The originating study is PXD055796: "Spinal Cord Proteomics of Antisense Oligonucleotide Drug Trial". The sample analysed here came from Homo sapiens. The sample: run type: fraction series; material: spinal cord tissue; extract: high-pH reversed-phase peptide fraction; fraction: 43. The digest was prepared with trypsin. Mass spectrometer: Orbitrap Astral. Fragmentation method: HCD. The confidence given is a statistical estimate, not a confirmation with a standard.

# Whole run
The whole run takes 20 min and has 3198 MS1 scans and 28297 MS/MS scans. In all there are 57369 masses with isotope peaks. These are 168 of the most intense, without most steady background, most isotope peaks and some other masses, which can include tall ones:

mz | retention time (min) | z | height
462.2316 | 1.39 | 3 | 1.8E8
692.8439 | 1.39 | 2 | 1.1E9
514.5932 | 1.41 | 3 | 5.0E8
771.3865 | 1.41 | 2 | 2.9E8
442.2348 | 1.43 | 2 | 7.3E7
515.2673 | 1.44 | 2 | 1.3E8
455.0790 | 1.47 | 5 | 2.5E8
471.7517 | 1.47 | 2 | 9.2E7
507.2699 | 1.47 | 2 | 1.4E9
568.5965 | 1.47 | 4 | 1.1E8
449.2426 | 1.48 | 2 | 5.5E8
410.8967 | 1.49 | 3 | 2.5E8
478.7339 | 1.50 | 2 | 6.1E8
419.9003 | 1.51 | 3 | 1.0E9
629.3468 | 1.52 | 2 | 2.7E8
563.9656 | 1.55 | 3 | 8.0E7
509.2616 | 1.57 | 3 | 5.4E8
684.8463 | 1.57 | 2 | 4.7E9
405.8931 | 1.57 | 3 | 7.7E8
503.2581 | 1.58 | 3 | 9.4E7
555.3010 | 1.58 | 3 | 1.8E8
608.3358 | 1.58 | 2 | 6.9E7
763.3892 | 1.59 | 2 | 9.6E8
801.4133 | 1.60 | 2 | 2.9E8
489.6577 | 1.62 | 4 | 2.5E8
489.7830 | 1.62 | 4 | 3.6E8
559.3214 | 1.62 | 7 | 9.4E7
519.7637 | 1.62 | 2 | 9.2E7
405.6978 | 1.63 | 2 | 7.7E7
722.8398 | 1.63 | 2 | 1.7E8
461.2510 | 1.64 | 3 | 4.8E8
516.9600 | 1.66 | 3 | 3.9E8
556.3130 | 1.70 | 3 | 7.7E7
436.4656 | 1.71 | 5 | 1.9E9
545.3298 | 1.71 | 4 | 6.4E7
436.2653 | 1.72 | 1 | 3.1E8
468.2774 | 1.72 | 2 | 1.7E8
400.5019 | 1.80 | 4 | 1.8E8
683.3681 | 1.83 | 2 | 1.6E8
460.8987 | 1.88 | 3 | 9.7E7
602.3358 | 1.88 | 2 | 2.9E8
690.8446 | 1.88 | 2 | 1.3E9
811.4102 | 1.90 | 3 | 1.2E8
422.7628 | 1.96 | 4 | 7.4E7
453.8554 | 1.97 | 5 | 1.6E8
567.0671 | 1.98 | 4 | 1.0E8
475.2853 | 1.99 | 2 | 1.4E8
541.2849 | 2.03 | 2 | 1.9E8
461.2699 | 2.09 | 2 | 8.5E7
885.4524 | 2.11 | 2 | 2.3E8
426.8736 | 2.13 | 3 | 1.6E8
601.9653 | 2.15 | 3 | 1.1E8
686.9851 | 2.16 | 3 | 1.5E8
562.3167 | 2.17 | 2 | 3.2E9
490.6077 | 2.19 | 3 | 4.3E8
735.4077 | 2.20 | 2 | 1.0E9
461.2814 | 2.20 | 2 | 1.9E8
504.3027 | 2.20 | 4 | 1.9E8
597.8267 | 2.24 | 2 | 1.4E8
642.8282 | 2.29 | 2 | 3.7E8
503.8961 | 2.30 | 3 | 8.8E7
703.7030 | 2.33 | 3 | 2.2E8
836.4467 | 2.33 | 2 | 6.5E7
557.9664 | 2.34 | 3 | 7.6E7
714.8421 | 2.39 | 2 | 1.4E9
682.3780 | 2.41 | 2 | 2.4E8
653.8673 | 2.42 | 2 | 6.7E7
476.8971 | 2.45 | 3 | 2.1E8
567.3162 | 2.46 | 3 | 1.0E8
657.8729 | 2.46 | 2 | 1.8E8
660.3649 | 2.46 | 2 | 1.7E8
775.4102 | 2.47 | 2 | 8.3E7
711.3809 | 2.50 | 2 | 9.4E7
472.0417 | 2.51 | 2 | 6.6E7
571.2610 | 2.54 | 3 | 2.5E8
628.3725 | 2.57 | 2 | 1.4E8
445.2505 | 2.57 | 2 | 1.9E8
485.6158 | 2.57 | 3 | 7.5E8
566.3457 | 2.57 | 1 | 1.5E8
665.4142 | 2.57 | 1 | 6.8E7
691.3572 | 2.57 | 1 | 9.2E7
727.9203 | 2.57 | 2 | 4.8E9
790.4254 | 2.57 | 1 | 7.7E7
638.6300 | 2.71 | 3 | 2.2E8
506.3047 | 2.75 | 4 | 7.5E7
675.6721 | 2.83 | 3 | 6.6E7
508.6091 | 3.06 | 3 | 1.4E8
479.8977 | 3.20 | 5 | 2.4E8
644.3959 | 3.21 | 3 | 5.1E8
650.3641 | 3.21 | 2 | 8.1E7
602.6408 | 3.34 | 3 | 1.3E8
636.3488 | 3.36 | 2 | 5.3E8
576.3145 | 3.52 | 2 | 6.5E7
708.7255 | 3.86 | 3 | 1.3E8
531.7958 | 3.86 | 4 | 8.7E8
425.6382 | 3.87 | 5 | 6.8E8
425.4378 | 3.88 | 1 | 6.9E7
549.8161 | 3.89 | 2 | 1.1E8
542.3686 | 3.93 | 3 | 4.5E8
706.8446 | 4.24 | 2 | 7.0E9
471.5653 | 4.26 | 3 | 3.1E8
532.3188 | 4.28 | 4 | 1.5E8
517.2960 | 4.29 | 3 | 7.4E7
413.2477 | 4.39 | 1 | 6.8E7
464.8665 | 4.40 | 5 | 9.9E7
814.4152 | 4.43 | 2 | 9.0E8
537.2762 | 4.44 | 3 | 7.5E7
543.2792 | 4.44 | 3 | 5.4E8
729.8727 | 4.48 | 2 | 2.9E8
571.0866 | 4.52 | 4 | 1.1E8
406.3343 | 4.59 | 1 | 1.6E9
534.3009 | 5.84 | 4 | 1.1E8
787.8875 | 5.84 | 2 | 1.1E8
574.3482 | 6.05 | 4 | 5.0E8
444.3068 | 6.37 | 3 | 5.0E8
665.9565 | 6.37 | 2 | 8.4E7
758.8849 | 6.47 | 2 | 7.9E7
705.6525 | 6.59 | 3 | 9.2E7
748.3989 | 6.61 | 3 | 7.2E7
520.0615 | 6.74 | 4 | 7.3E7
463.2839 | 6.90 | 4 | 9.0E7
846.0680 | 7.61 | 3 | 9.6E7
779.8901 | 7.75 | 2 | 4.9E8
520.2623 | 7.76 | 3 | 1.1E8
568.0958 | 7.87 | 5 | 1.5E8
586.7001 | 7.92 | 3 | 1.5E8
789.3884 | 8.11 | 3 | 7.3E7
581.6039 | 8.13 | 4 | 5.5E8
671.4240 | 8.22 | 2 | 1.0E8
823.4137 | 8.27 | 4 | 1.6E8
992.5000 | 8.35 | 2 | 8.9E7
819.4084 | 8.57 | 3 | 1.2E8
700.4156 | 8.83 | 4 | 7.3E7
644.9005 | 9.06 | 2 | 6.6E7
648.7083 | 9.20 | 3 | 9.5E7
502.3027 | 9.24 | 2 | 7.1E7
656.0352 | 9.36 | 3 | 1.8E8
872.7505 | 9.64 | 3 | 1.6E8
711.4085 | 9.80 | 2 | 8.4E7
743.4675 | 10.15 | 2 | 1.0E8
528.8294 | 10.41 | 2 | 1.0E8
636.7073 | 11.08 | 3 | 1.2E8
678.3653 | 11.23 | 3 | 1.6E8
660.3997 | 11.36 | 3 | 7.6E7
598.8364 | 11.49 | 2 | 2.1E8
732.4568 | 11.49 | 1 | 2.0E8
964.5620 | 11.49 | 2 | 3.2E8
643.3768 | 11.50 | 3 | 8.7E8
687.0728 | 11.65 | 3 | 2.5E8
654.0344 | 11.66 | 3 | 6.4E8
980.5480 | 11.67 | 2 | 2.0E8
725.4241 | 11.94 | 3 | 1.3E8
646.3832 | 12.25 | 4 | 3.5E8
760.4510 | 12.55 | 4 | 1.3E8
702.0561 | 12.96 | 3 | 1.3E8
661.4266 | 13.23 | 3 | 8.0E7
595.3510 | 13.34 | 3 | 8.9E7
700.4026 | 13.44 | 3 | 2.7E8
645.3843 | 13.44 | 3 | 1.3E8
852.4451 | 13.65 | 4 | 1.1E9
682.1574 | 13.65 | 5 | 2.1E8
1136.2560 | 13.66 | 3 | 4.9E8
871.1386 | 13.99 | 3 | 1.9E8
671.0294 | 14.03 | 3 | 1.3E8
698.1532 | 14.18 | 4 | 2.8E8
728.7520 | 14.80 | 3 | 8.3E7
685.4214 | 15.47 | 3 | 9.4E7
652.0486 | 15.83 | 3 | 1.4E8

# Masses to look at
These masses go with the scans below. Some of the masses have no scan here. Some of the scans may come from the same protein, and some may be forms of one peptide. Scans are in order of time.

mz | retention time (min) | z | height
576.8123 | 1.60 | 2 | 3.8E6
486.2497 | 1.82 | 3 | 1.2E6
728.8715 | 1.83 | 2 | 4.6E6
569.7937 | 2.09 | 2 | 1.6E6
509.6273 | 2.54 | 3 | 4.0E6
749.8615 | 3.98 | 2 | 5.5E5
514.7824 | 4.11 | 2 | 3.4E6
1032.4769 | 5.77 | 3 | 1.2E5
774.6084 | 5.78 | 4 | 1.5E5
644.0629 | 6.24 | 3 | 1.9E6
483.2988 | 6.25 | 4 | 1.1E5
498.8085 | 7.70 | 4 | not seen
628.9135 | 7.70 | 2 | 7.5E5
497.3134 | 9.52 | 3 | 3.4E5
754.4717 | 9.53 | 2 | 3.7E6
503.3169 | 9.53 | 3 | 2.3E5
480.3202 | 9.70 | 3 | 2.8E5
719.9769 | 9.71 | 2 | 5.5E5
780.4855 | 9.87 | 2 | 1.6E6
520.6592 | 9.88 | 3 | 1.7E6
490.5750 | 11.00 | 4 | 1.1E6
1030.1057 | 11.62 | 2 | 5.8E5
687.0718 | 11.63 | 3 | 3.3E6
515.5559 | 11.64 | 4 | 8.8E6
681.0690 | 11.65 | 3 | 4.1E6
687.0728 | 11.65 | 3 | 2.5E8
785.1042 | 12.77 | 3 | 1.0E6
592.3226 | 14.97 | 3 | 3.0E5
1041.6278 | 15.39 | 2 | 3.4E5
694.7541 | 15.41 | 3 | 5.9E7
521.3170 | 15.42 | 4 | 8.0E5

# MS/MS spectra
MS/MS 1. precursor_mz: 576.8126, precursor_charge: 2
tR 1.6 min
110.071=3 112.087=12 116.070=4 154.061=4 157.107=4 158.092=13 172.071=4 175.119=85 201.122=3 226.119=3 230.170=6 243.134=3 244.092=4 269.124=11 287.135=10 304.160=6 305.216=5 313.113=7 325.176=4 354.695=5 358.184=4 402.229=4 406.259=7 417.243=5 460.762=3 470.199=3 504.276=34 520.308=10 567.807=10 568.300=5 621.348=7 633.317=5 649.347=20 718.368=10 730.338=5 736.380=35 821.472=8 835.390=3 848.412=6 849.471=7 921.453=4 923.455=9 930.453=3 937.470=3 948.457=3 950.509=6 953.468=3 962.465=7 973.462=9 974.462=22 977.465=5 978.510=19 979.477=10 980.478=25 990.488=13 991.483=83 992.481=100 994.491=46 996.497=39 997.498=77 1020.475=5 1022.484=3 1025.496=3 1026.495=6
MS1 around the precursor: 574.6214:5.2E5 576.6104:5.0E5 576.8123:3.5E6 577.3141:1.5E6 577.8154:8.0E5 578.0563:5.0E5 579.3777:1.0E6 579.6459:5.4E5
Assignments:
  175.119 y1 +R
  304.160 y2 +E
  417.243 y3 +I
  633.317 y5 +TD
  520.308 b2 +(+304.21)-SQ
  621.348 b3 +T
  736.380 b4 +D
  849.471 b5 +I
  978.510 b6 +E
  157.107 y1-H2O
  158.092 y1-NH3
  287.135 y2-NH3
  718.368 b4-H2O
  821.472 a5
  950.509 a6
  567.807 precursor-H2O++
  568.300 precursor-NH3++
  112.087 immonium R-NH3
  305.216 intact tag
Interpretation: (+304.21)-SQTDIER
Certainty: about even, 55%
Source protein: Oxysterol-binding protein-related protein 3 (OSBPL3, Q9H4L5), if the peptide is right

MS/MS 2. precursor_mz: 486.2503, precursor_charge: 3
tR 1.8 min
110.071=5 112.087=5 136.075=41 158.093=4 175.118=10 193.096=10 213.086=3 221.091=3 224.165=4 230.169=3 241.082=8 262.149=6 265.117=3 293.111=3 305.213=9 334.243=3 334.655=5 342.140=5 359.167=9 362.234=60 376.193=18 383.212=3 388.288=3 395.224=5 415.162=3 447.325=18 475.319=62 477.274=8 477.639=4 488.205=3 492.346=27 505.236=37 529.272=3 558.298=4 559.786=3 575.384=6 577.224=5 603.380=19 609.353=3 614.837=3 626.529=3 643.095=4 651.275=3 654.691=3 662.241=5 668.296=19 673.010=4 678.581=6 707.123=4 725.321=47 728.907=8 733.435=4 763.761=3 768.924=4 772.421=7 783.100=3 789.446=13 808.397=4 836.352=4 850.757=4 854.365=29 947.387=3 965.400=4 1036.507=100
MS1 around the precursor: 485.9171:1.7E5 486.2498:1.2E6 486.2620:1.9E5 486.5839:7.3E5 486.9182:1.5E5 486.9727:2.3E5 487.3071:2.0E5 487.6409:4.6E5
Assignments:
  175.118 y1 +R
  262.149 y2 +S
  376.193 y3 +N
  505.236 y4 +E
  668.296 y5 +Y
  334.655 y5++
  725.321 y6 +G
  854.365 y7 +E
  362.234 b1 +(+304.21)-G
  475.319 b2 +L
  603.380 b3 +Q
  789.446 b5 +EG
  158.093 y1-NH3
  359.167 y3-NH3
  488.205 y4-NH3
  651.275 y5-NH3
  836.352 y7-H2O
  965.400 y8-NH3
  772.421 b5-NH3
  334.243 a1
  447.325 a2
  575.384 a3
  193.096 int. GY-CO
  221.091 int. GY
  265.117 int. YE-CO
  293.111 int. YE
  112.087 immonium R-NH3
  136.075 immonium Y
  305.213 intact tag
Interpretation: (+304.21)-GLQEGYENSR
Certainty: almost certain, 99%
Source protein: (E3-independent) E2 ubiquitin-conjugating enzyme (UBE2O, Q9C0C9)

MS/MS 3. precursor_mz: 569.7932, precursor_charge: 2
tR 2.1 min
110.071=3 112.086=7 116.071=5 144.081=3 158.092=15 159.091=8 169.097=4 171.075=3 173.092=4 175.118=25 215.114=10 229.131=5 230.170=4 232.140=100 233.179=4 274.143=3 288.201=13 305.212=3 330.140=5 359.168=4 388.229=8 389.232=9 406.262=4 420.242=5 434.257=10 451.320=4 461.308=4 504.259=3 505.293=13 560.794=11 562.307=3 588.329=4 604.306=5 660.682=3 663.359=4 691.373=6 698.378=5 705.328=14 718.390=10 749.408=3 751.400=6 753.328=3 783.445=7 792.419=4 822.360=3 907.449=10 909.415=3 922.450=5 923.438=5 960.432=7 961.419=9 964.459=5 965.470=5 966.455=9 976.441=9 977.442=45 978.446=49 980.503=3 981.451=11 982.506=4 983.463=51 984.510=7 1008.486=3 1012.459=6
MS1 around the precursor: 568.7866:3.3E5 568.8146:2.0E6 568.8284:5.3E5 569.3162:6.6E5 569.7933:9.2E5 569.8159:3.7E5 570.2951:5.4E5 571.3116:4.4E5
Assignments:
  175.118 y1 +R
  232.140 y2 +G
  705.328 y6
  434.257 b1 +(+304.21)-E
  505.293 b2 +A
  691.373 b3 +W
  792.419 b4 +T
  907.449 b5 +D
  964.459 b6 +G
  158.092 y1-NH3
  215.114 y2-NH3
  330.140 y3-NH3
  406.262 a1
  560.794 precursor-H2O++
  359.168 int. AWT
  112.086 immonium R-NH3
  159.091 immonium W
  305.212 intact tag
  965.470 b6 M+1
Interpretation: (+304.21)-EAWTDGR
Certainty: almost certain, 99%
Source protein: GRB2-associated-binding protein 1 (GAB1, Q13480)

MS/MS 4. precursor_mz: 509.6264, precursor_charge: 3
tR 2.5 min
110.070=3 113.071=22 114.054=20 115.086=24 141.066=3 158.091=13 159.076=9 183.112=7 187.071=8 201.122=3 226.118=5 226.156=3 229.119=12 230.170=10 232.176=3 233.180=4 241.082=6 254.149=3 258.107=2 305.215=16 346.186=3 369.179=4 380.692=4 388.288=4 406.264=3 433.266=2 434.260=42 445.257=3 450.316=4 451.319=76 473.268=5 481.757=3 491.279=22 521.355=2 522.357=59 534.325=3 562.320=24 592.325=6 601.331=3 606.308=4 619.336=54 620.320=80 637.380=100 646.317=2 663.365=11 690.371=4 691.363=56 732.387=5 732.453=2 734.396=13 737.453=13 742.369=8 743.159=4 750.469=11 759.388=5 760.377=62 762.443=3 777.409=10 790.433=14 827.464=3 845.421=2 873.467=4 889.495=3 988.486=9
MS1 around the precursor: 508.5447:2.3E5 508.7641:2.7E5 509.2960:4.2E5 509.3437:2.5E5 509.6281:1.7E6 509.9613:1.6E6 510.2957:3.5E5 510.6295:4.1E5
Assignments:
  451.319 y1 +K(+304.21)
  522.357 y2 +A
  750.469 y4 +DL
  434.260 b1 +(+304.21)-E
  562.320 b2 +Q
  619.336 b3 +G
  690.371 b4 +A
  777.409 b5 +S
  732.453 y4-H2O
  601.331 b3-H2O
  759.388 b5-H2O
  760.377 b5-NH3
  988.486 b7-NH3
  406.264 a1
  534.325 a2
  305.215 intact tag
Interpretation: (+304.21)-EQGASDLAK(+304.21)
Certainty: highly likely, 95%
Source protein: Elongation factor-like GTPase 1 (EFL1, Q7Z2Z2)

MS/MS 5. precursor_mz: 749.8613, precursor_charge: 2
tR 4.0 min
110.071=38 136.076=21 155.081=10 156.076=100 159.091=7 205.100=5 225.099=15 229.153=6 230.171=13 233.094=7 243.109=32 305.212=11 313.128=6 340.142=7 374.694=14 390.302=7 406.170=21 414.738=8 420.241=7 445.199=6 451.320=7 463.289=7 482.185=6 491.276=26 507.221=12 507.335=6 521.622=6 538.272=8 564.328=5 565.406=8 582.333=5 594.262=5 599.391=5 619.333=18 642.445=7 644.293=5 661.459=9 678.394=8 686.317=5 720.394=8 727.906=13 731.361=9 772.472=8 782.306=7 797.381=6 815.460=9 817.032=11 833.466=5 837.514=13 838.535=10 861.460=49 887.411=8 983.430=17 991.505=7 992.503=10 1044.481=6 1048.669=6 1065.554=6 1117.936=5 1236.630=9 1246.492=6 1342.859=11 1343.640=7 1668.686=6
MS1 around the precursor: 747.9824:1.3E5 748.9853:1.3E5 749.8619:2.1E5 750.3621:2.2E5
Assignments:
  156.076 y1 +H
  243.109 y2 +S
  406.170 y3 +Y
  507.221 y4 +T
  491.276 b2 +(+304.21)-AD
  619.333 b3 +Q
  861.460 b5 +EL
  992.503 b6 +M
  1343.640 b9 +TYS
  225.099 y2-H2O
  833.466 a5
  205.100 int. MT-CO
  233.094 int. MT
  110.071 immonium H
  136.076 immonium Y
  305.212 intact tag
Interpretation: (+304.21)-ADQELMTYSH
Certainty: almost certain, 99%
Source protein: Guanine nucleotide-binding protein G(I)/G(S)/G(T) subunit beta-1 (GNB1, P62873)

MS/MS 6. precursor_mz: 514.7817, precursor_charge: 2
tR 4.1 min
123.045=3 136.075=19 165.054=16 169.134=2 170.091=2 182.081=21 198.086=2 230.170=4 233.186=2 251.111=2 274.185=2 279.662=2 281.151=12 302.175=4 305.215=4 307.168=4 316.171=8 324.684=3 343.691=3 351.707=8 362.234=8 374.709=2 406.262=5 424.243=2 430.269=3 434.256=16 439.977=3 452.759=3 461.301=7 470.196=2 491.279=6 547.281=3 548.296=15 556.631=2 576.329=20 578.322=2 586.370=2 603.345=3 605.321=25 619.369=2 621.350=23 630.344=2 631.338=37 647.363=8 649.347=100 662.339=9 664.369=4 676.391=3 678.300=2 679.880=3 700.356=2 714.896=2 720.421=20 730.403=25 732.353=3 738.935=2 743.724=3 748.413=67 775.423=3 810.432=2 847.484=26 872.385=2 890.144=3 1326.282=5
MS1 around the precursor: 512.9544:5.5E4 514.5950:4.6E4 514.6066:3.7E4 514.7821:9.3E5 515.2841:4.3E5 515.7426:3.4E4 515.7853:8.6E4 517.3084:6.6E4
Assignments:
  182.081 y1 +Y
  281.151 y2 +V
  434.256 b1 +(+304.21)-E
  491.279 b2 +G
  548.296 b3 +G
  649.347 b4 +T
  748.413 b5 +V
  847.484 b6 +V
  631.338 b4-H2O
  730.403 b5-H2O
  406.262 a1
  621.350 a4
  720.421 a5
  136.075 immonium Y
  305.215 intact tag
Interpretation: (+304.21)-EGGTVVY
Certainty: almost certain, 99%
Source protein: Alpha-aminoadipic semialdehyde dehydrogenase (ALDH7A1, P49419)

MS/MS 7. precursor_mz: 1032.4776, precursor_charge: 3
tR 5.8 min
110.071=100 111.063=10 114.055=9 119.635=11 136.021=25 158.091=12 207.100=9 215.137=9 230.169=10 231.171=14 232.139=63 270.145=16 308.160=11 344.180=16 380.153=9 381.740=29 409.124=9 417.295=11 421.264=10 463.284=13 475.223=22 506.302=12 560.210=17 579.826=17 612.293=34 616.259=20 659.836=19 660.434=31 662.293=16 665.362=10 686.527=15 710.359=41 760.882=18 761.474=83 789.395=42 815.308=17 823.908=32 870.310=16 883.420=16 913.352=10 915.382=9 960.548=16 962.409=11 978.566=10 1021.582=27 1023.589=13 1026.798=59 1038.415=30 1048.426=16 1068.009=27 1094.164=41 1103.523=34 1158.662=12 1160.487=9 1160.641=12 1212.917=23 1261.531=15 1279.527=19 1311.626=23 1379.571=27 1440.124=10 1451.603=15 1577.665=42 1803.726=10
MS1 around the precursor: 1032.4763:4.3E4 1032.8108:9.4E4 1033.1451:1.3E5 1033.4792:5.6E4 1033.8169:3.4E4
Assignments:
  232.139 y2 +GR
  475.223 y5 +GAD
  962.409 y10
  1577.665 y17
  660.434 b3 +(+304.21)-LLE
  761.474 b4 +T
  1021.582 b6 +PY
  1158.662 b7 +H
  579.826 b7++
  659.836 b8++ +C(+57.02)
  823.908 b12++
  158.091 y1-NH3
  1026.798 precursor-NH3+++
  344.180 int. LET
  110.071 immonium H
Interpretation: (+304.21)-LLETPYHC(+57.02)EAGAATDAEATEADGADGR
Certainty: highly likely, 90%
Source protein: Protein adenylyltransferase SelO, mitochondrial (SELENOO, Q9BVL4)

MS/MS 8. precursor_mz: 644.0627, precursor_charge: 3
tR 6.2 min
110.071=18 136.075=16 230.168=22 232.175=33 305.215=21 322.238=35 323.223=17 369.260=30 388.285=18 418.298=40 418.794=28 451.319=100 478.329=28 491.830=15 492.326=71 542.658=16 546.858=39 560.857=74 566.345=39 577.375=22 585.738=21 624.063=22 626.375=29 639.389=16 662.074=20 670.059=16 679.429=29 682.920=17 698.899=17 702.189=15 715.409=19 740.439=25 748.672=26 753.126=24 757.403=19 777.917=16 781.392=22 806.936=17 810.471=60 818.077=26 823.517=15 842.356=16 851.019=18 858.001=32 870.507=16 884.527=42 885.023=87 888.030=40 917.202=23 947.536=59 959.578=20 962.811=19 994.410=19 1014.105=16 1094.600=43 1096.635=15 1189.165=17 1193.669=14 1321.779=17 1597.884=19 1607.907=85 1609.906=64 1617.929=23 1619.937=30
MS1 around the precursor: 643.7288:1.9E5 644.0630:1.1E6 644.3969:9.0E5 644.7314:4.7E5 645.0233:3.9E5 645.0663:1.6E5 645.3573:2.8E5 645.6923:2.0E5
Assignments:
  451.319 y1 +K(+304.21)
  566.345 y2 +D
  679.429 y3 +L
  810.471 y4 +M
  947.536 y5 +H
  1094.600 y6 +F
  1193.669 y7 +V
  369.260 b1++ +(+304.21)-K(+304.21)
  418.794 b2++ +V
  492.326 b3++ +F
  560.857 b4++ +H
  626.375 b5++ +M
  682.920 b6++ +L
  740.439 b7++ +D
  110.071 immonium H
  305.215 intact tag
Interpretation: (+304.21)-K(+304.21)VFHMLDK(+304.21)
Certainty: almost certain, 99%
Source protein: Parvalbumin alpha (PVALB, P20472)

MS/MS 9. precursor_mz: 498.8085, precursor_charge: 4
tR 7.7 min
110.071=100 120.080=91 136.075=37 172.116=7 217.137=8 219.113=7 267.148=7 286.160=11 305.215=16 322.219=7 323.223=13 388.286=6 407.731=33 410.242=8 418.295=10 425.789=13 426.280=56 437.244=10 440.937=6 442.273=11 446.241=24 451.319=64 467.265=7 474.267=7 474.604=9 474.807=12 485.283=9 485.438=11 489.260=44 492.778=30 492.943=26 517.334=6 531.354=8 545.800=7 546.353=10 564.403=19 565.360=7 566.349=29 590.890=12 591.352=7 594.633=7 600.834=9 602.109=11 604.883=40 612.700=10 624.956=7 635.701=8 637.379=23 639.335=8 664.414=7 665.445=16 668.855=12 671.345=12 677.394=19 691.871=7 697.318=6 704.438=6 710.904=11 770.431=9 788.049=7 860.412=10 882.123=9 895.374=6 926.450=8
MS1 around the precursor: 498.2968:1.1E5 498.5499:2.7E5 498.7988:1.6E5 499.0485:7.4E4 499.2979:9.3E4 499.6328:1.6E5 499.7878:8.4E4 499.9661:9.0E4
Assignments:
  451.319 y1 +K(+304.21)
  566.349 y2 +D
  637.379 y3 +A
  426.280 b2++ +(+304.21)-NK(+304.21)
  474.807 b3++ +P
  531.354 b4++ +L
  604.883 b5++ +F
  120.080 immonium F
  305.215 intact tag
Interpretation: (+304.21)-NK(+304.21)PLFFADK(+304.21)
Certainty: almost certain, 99%
Source protein: Annexin A6 (ANXA6, P08133)

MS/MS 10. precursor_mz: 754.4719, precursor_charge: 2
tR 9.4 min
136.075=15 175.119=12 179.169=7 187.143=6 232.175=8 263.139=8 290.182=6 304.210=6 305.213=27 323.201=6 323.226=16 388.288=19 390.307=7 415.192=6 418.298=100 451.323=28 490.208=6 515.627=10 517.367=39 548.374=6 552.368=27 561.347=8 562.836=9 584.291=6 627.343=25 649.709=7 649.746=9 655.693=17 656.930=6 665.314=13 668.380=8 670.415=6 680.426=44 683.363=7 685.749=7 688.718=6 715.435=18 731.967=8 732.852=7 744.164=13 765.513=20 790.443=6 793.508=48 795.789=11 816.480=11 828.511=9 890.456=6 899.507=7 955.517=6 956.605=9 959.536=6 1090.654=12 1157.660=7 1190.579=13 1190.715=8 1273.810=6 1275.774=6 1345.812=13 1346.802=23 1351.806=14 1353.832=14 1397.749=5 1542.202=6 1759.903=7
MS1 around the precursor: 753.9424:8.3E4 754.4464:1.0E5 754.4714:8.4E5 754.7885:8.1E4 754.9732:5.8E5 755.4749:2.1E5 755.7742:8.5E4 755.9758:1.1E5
Assignments:
  451.323 y1 +K(+304.21)
  552.368 y2 +T
  715.435 y3 +Y
  828.511 y4 +L
  1090.654 y6 +VY
  418.298 b1 +(+304.21)-I
  517.367 b2 +V
  680.426 b3 +Y
  793.508 b4 +L
  390.307 a1
  263.139 int. VY
  136.075 immonium Y
  305.213 intact tag
Interpretation: (+304.21)-IVYLYTK(+304.21)
Certainty: almost certain, 99%
Source protein: Large ribosomal subunit protein eL34 (RPL34, P49207)

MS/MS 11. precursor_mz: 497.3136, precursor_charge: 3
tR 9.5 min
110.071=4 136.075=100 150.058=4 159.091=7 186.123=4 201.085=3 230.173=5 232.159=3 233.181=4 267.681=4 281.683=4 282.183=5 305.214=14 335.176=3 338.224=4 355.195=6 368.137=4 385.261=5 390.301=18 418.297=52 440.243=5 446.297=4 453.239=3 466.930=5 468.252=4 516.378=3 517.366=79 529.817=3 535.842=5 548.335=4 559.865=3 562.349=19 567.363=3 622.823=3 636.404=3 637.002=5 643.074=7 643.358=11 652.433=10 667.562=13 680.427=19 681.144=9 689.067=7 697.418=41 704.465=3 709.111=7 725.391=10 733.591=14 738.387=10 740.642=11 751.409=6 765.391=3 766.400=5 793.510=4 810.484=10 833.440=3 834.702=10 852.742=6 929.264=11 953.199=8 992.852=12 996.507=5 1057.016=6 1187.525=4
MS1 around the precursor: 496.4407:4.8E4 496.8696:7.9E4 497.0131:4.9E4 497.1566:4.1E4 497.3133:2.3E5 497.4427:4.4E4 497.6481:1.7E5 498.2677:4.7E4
Compared with scan 10, the neutral mass is about 18.01 Da lighter. Recurring here: scan 10's b1, b2, b3 and b4. Moved by the same mass: scan 10's y3 to 697.418.
Assignments:
  267.681 y2++ +T(-18.01)K(+304.21)
  697.418 y3 +Y
  418.297 b1 +(+304.21)-I
  517.366 b2 +V
  680.427 b3 +Y
  793.510 b4 +L
  390.301 a1
  652.433 a3
  136.075 immonium Y
  305.214 intact tag
Interpretation: (+304.21)-IVYLYT(-18.01)K(+304.21)
Certainty: highly likely, 90%
Source protein: Large ribosomal subunit protein eL34 (RPL34, P49207)

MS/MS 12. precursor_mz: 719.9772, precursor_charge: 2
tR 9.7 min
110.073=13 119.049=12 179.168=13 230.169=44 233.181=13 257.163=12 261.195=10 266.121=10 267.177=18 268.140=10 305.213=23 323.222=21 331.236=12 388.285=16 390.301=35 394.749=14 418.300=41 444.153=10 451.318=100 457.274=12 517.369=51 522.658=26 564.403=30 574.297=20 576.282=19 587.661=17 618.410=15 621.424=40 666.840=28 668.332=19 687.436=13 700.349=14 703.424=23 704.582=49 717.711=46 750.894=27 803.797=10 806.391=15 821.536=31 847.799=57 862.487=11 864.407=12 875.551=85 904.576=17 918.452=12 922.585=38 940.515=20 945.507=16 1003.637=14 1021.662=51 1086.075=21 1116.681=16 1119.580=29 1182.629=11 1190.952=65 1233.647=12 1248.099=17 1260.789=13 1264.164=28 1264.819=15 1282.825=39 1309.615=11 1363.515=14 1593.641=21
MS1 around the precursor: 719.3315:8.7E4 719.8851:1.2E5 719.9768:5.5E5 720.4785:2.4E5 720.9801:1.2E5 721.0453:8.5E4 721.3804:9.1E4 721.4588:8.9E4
Assignments:
  451.318 y1 +K(+304.21)
  564.403 y2 +L
  621.424 y3 +G
  821.536 y5 +SL
  922.585 y6 +T
  1021.662 y7 +V
  418.300 b1 +(+304.21)-I
  517.369 b2 +V
  618.410 b3 +T
  875.551 b6 +SLG
  904.576 y6-H2O
  1003.637 y7-H2O
  687.436 b4-H2O
  390.301 a1
  305.213 intact tag
Interpretation: (+304.21)-IVTSLGLK(+304.21)
Certainty: highly likely, 95%
Source protein: Elongation factor-like GTPase 1 (EFL1, Q7Z2Z2)

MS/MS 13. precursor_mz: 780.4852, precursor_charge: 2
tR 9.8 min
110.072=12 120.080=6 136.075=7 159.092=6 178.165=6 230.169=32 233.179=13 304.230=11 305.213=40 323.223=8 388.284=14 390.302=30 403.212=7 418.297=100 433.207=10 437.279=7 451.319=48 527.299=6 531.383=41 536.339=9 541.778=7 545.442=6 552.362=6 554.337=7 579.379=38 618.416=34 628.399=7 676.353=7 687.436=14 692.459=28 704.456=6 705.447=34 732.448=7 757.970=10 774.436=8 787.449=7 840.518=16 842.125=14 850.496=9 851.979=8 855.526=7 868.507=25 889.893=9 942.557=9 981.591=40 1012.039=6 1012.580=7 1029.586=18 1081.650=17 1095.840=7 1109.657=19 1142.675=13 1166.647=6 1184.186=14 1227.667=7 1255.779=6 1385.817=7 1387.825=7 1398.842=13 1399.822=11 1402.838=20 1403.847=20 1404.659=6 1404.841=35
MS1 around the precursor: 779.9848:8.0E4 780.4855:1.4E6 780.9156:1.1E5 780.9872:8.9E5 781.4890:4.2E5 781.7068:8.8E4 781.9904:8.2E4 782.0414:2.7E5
Assignments:
  451.319 y1 +K(+304.21)
  579.379 y2 +Q
  692.459 y3 +L
  855.526 y4 +Y
  942.557 y5 +S
  1029.586 y6 +S
  1142.675 y7 +L
  418.297 b1 +(+304.21)-L
  531.383 b2 +L
  618.416 b3 +S
  705.447 b4 +S
  868.507 b5 +Y
  981.591 b6 +L
  1109.657 b7 +Q
  687.436 b4-H2O
  850.496 b5-H2O
  390.302 a1
  840.518 a5
  1081.650 a7
  136.075 immonium Y
  305.213 intact tag
Interpretation: (+304.21)-LLSSYLQK(+304.21)
Certainty: almost certain, 99%
Source protein: Thymidylate kinase (DTYMK, P23919)

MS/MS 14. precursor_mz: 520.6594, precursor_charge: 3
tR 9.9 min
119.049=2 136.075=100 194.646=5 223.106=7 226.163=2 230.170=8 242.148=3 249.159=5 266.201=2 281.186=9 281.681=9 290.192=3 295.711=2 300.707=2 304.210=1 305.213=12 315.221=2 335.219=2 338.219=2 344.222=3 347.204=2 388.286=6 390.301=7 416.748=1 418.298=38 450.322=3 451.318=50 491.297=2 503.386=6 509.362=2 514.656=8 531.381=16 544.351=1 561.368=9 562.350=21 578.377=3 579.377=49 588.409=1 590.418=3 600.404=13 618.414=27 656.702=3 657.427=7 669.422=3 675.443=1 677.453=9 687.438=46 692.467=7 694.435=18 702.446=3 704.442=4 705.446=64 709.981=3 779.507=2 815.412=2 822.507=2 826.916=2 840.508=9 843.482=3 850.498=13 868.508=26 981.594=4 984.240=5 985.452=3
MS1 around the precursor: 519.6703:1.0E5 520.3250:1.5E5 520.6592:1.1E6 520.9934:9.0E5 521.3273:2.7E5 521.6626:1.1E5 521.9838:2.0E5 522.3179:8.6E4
Same neutral mass as scan 13, in a different charge state and at about the same time. Recurring here: scan 13's b2, b3, b4, b5, b6, y1, y2 and y3.
Assignments:
  451.318 y1 +K(+304.21)
  226.163 y1++
  579.377 y2 +Q
  290.192 y2++
  692.467 y3 +L
  418.298 b1 +(+304.21)-L
  531.381 b2 +L
  618.414 b3 +S
  705.446 b4 +S
  868.508 b5 +Y
  981.594 b6 +L
  561.368 y2-H2O
  562.350 y2-NH3
  281.681 y2-NH3++
  675.443 y3-NH3
  338.219 y3-NH3++
  600.404 b3-H2O
  687.438 b4-H2O
  850.498 b5-H2O
  390.301 a1
  503.386 a2
  590.418 a3
  677.453 a4
  840.508 a5
  514.656 precursor-H2O+++
  242.148 int. LQ
  136.075 immonium Y
  305.213 intact tag
Interpretation: (+304.21)-LLSSYLQK(+304.21)
Certainty: almost certain, 99%
Source protein: Thymidylate kinase (DTYMK, P23919)

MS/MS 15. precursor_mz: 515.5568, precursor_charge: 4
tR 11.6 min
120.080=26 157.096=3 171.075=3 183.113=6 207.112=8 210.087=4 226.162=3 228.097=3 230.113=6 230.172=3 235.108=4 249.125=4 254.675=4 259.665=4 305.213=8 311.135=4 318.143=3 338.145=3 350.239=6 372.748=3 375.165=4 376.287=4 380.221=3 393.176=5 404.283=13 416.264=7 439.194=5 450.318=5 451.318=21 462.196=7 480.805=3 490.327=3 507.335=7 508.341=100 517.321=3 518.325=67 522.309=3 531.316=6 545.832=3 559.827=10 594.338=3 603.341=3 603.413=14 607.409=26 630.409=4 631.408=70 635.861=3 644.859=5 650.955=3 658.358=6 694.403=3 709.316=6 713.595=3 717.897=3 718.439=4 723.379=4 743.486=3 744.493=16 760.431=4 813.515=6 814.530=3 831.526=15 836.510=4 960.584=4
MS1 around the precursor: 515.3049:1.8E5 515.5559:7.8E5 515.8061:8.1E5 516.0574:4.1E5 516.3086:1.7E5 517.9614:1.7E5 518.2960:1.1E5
Assignments:
  451.318 y1 +K(+304.21)
  226.162 y1++
  508.341 y2 +G
  254.675 y2++
  607.409 y3 +V
  836.510 y5 +TQ
  658.358 y10++
  404.283 b1 +(+304.21)-V
  518.325 b2 +N
  631.408 b3 +L
  744.493 b4 +L
  831.526 b5 +S
  718.439 y4-NH3
  813.515 b5-H2O
  960.584 b6-H2O
  376.287 a1
  490.327 a2
  603.413 a3
  157.096 int. VG
  207.112 int. SF-CO
  230.113 int. TQ
  235.108 int. SF
  249.125 int. FT
  393.176 int. SFTG
  120.080 immonium F
  305.213 intact tag
Interpretation: (+304.21)-VNLLSFTGSTQVGK(+304.21)
Certainty: almost certain, 99%
Source protein: Alpha-aminoadipic semialdehyde dehydrogenase (ALDH7A1, P49419)

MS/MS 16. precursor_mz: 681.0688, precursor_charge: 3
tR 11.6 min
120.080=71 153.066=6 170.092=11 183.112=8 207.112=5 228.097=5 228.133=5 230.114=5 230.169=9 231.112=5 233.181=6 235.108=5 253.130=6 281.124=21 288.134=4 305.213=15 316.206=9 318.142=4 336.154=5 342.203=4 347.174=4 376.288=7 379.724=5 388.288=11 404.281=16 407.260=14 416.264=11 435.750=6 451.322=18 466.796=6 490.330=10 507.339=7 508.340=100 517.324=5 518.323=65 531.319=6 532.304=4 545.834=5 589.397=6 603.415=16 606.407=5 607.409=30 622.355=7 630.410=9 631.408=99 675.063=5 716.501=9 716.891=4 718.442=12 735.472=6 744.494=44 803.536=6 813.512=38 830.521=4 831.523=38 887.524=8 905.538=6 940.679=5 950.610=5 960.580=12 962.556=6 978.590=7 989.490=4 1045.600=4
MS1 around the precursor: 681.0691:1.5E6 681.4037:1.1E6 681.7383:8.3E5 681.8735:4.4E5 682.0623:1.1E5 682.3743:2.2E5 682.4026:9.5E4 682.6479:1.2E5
Assignments:
  451.322 y1 +K(+304.21)
  508.340 y2 +G
  607.409 y3 +V
  735.472 y4 +Q
  905.538 y6 +ST(-18.01)
  962.556 y7 +G
  532.304 y8++ +T
  404.281 b1 +(+304.21)-V
  518.323 b2 +N
  631.408 b3 +L
  744.494 b4 +L
  831.523 b5 +S
  978.590 b6 +F
  589.397 y3-H2O
  718.442 y4-NH3
  887.524 y6-H2O
  1045.600 y8-H2O
  813.512 b5-H2O
  960.580 b6-H2O
  376.288 a1
  490.330 a2
  603.415 a3
  716.501 a4
  675.063 precursor-H2O+++
  207.112 int. SF-CO
  228.097 int. GST(-18.01)
  228.133 int. NL
  235.108 int. SF
  318.142 int. SFT-H2O
  336.154 int. SFT
  120.080 immonium F
  305.213 intact tag
Interpretation: (+304.21)-VNLLSFTGST(-18.01)QVGK(+304.21)
Certainty: about even, 45%
Other candidates: (+304.21)-VNLLSFTGS(-18.01)TQVGK(+304.21) (about even, 40%)
Source protein: Alpha-aminoadipic semialdehyde dehydrogenase (ALDH7A1, P49419)

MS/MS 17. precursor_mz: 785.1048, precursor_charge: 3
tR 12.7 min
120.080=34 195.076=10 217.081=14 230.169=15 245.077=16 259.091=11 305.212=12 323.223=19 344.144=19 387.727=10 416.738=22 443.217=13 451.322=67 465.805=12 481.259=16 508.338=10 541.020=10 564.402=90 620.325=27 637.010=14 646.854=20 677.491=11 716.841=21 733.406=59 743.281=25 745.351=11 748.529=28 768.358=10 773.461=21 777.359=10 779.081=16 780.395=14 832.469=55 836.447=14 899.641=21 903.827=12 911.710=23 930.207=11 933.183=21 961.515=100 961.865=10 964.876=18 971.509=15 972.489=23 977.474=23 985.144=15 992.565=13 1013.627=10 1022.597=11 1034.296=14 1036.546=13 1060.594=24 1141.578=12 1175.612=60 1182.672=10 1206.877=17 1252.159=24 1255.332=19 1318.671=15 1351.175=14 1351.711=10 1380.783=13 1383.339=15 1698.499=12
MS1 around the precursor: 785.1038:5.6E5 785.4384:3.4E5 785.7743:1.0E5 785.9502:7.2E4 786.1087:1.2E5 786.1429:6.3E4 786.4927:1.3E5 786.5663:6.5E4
Assignments:
  451.322 y1 +K(+304.21)
  564.402 y2 +L
  677.491 y3 +I
  748.529 y4 +A
  620.325 b3 +(+304.21)-EGE
  733.406 b4 +I
  832.469 b5 +V
  961.515 b6 +E
  1060.594 b7 +V
  1175.612 b8 +D
  344.144 int. EVD
  443.217 int. VEVD
Interpretation: (+304.21)-EGEIVEVDEETAAILK(+304.21)
Certainty: almost certain, 99%
Source protein: Arsenite methyltransferase (AS3MT, Q9HBK9)

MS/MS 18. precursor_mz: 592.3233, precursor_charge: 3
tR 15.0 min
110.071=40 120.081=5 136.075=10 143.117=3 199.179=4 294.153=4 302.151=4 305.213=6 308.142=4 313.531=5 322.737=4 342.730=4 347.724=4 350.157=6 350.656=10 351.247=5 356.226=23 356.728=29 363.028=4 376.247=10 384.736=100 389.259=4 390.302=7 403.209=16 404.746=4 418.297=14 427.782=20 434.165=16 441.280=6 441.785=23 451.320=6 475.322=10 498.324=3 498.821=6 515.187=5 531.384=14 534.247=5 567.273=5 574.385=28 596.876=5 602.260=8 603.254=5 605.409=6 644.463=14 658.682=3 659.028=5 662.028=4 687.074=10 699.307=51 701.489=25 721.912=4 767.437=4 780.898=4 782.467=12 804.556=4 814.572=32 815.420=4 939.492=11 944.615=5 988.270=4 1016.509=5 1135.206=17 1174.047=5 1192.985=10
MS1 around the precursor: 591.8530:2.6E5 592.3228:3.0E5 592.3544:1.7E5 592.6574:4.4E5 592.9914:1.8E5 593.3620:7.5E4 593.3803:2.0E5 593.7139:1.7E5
Assignments:
  434.165 y3 +HYD
  602.260 y5 +PA
  699.307 y6 +P
  350.157 y6++
  418.297 b1 +(+304.21)-L
  531.384 b2 +I
  644.463 b3 +L
  701.489 b4 +G
  814.572 b5 +L
  390.302 a1
  302.151 int. GLM
  403.209 int. PPAH
  110.071 immonium H
  136.075 immonium Y
  305.213 intact tag
Interpretation: (+304.21)-LILGLMMPPAHYD
Certainty: almost certain, 99%
Source protein: Annexin A6 (ANXA6, P08133)

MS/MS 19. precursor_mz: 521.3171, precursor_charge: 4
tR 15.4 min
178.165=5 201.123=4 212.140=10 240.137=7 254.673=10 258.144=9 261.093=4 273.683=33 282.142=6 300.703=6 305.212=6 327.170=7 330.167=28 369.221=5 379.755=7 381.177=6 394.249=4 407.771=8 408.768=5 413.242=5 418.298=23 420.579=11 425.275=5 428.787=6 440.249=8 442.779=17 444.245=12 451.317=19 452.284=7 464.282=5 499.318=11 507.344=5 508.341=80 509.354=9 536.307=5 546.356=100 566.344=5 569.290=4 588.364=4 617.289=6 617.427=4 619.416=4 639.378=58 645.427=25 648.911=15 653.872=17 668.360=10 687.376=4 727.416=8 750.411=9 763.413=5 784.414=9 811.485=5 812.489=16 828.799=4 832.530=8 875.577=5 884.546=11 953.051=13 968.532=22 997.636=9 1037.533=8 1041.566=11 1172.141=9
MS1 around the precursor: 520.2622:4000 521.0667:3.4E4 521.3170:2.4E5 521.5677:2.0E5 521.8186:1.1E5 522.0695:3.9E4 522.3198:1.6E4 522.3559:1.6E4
Assignments:
  451.317 y1 +K(+304.21)
  508.341 y2 +G
  254.673 y2++
  639.378 y3 +M
  968.532 y6 +SLE
  418.298 b1 +(+304.21)-I
  546.356 b2 +Q
  645.427 b3 +V
  750.411 y4-H2O
  653.872 y10-H2O++
  884.546 b6-H2O
  997.636 b7-H2O
  617.427 a3
  201.123 int. SL
  258.144 int. LGS
  330.167 int. SLE
  305.212 intact tag
Interpretation: (+304.21)-IQVLGSLVSLEMGK(+304.21)
Certainty: almost certain, 99%
Source protein: Alpha-aminoadipic semialdehyde dehydrogenase (ALDH7A1, P49419)

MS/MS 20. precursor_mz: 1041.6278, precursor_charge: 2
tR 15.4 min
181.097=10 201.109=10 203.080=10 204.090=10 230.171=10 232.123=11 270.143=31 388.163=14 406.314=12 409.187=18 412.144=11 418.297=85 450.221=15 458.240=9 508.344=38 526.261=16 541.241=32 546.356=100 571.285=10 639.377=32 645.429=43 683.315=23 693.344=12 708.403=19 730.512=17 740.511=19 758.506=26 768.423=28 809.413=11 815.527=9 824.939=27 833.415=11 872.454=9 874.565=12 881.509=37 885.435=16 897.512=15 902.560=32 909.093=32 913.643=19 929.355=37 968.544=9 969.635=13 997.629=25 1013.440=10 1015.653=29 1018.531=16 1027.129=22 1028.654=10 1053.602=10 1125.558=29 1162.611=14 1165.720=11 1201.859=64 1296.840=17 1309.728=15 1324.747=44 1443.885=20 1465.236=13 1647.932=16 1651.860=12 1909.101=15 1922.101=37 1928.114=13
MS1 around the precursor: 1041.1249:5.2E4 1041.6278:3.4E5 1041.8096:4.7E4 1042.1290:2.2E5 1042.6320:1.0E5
Same neutral mass as scan 19, in a different charge state and at about the same time. Recurring here: scan 19's b1, b2, b3, y2, y3 and y6.
Assignments:
  508.344 y2 +GK(+304.21)
  639.377 y3 +M
  768.423 y4 +E
  881.509 y5 +L
  968.544 y6 +S
  1324.747 y10
  418.297 b1 +(+304.21)-I
  546.356 b2 +Q
  645.429 b3 +V
  758.506 b4 +L
  815.527 b5 +G
  902.560 b6 +S
  1015.653 b7 +L
  1443.885 b11
  1647.932 y13-NH3
  740.511 b4-H2O
  997.629 b7-H2O
  1296.840 b10-H2O
  730.512 a4
  874.565 a6
Interpretation: (+304.21)-IQVLGSLVSLEMGK(+304.21)
Certainty: almost certain, 99%
Source protein: Alpha-aminoadipic semialdehyde dehydrogenase (ALDH7A1, P49419)

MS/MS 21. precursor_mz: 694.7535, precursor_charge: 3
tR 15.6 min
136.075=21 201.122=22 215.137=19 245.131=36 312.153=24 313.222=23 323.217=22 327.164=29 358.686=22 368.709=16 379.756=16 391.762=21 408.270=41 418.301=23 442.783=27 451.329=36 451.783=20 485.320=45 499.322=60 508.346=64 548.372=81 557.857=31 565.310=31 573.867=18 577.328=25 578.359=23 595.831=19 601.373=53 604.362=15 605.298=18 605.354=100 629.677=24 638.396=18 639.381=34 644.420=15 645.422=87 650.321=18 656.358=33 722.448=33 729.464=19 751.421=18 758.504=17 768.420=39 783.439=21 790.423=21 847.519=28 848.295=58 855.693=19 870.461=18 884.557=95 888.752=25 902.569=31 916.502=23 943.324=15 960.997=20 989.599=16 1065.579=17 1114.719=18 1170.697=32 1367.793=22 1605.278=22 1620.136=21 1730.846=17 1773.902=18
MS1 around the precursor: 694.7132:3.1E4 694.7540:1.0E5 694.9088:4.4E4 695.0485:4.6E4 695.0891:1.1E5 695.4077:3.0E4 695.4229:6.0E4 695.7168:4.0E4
The same neutral mass as scan 19, at another charge and at about the same time. The peaks in common include that scan's b1, b3, y2 and y3.
Assignments:
  508.346 y2 +GK(+304.21)
  639.381 y3 +M
  768.420 y4 +E
  418.301 b1 +(+304.21)-I
  645.422 b3 +QV
  758.504 b4 +L
  902.569 b6 +GS
  1114.719 b8 +LV
  884.557 b6-H2O
Interpretation: (+304.21)-IQVLGSLVSLEMGK(+304.21)
Certainty: almost certain, 99%
Source protein: Alpha-aminoadipic semialdehyde dehydrogenase (ALDH7A1, P49419)

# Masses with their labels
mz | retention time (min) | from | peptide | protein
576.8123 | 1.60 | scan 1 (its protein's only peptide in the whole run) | (+304.21)-SQTDIER (uncertain) | OSBPL3, if the peptide is right (rests on one peptide)
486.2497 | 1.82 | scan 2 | (+304.21)-GLQEGYENSR | UBE2O
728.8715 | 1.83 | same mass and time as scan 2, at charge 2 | (+304.21)-GLQEGYENSR | UBE2O
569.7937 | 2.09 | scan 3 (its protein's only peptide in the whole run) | (+304.21)-EAWTDGR | GAB1 (rests on one peptide)
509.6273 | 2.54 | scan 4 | (+304.21)-EQGASDLAK(+304.21) | EFL1
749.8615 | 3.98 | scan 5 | (+304.21)-ADQELMTYSH | GNB1
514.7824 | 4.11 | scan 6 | (+304.21)-EGGTVVY | ALDH7A1
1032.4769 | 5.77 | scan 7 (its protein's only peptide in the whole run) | (+304.21)-LLETPYHC(+57.02)EAGAATDAEATEADGADGR | SELENOO (rests on one peptide)
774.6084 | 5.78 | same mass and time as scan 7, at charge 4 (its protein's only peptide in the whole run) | (+304.21)-LLETPYHC(+57.02)EAGAATDAEATEADGADGR | SELENOO (rests on one peptide)
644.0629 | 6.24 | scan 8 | (+304.21)-K(+304.21)VFHMLDK(+304.21) | PVALB
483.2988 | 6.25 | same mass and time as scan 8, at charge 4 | (+304.21)-K(+304.21)VFHMLDK(+304.21) | PVALB
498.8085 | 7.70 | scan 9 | (+304.21)-NK(+304.21)PLFFADK(+304.21) | ANXA6
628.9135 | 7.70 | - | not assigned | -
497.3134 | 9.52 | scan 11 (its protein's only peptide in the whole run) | (+304.21)-IVYLYT(-18.01)K(+304.21) | RPL34 (rests on one peptide)
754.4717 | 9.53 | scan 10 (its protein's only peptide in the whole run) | (+304.21)-IVYLYTK(+304.21) | RPL34 (rests on one peptide)
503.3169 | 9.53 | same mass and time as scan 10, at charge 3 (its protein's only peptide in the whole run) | (+304.21)-IVYLYTK(+304.21) | RPL34 (rests on one peptide)
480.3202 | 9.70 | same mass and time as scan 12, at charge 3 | (+304.21)-IVTSLGLK(+304.21) | EFL1
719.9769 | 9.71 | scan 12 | (+304.21)-IVTSLGLK(+304.21) | EFL1
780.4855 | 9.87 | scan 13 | (+304.21)-LLSSYLQK(+304.21) | DTYMK
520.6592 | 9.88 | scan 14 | (+304.21)-LLSSYLQK(+304.21) | DTYMK
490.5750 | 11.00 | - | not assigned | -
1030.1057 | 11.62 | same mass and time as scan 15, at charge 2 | (+304.21)-VNLLSFTGSTQVGK(+304.21) | ALDH7A1
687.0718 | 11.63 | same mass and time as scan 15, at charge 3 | (+304.21)-VNLLSFTGSTQVGK(+304.21) | ALDH7A1
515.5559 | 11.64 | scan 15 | (+304.21)-VNLLSFTGSTQVGK(+304.21) | ALDH7A1
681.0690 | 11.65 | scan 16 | (+304.21)-VNLLSFTGST(-18.01)QVGK(+304.21) (site uncertain) | ALDH7A1
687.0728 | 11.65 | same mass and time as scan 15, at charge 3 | (+304.21)-VNLLSFTGSTQVGK(+304.21) | ALDH7A1
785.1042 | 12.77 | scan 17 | (+304.21)-EGEIVEVDEETAAILK(+304.21) | AS3MT
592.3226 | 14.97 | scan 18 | (+304.21)-LILGLMMPPAHYD | ANXA6
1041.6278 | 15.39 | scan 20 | (+304.21)-IQVLGSLVSLEMGK(+304.21) | ALDH7A1
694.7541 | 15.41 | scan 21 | (+304.21)-IQVLGSLVSLEMGK(+304.21) | ALDH7A1
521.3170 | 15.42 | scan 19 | (+304.21)-IQVLGSLVSLEMGK(+304.21) | ALDH7A1

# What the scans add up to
- Scans 4 and 12: 2 peptides of Elongation factor-like GTPase 1 (EFL1, Q7Z2Z2). These scans cover residues 319-326 and 904-912 of its 1120 residues.
- Scans 6, 15, 16, 19, 20 and 21: 3 peptides of Alpha-aminoadipic semialdehyde dehydrogenase (ALDH7A1, P49419). These scans cover residues 125-138, 267-280 and 391-397 of its 539 residues.
- Scans 9 and 18: 2 peptides of Annexin A6 (ANXA6, P08133). These scans cover residues 428-440 and 599-607 of its 673 residues.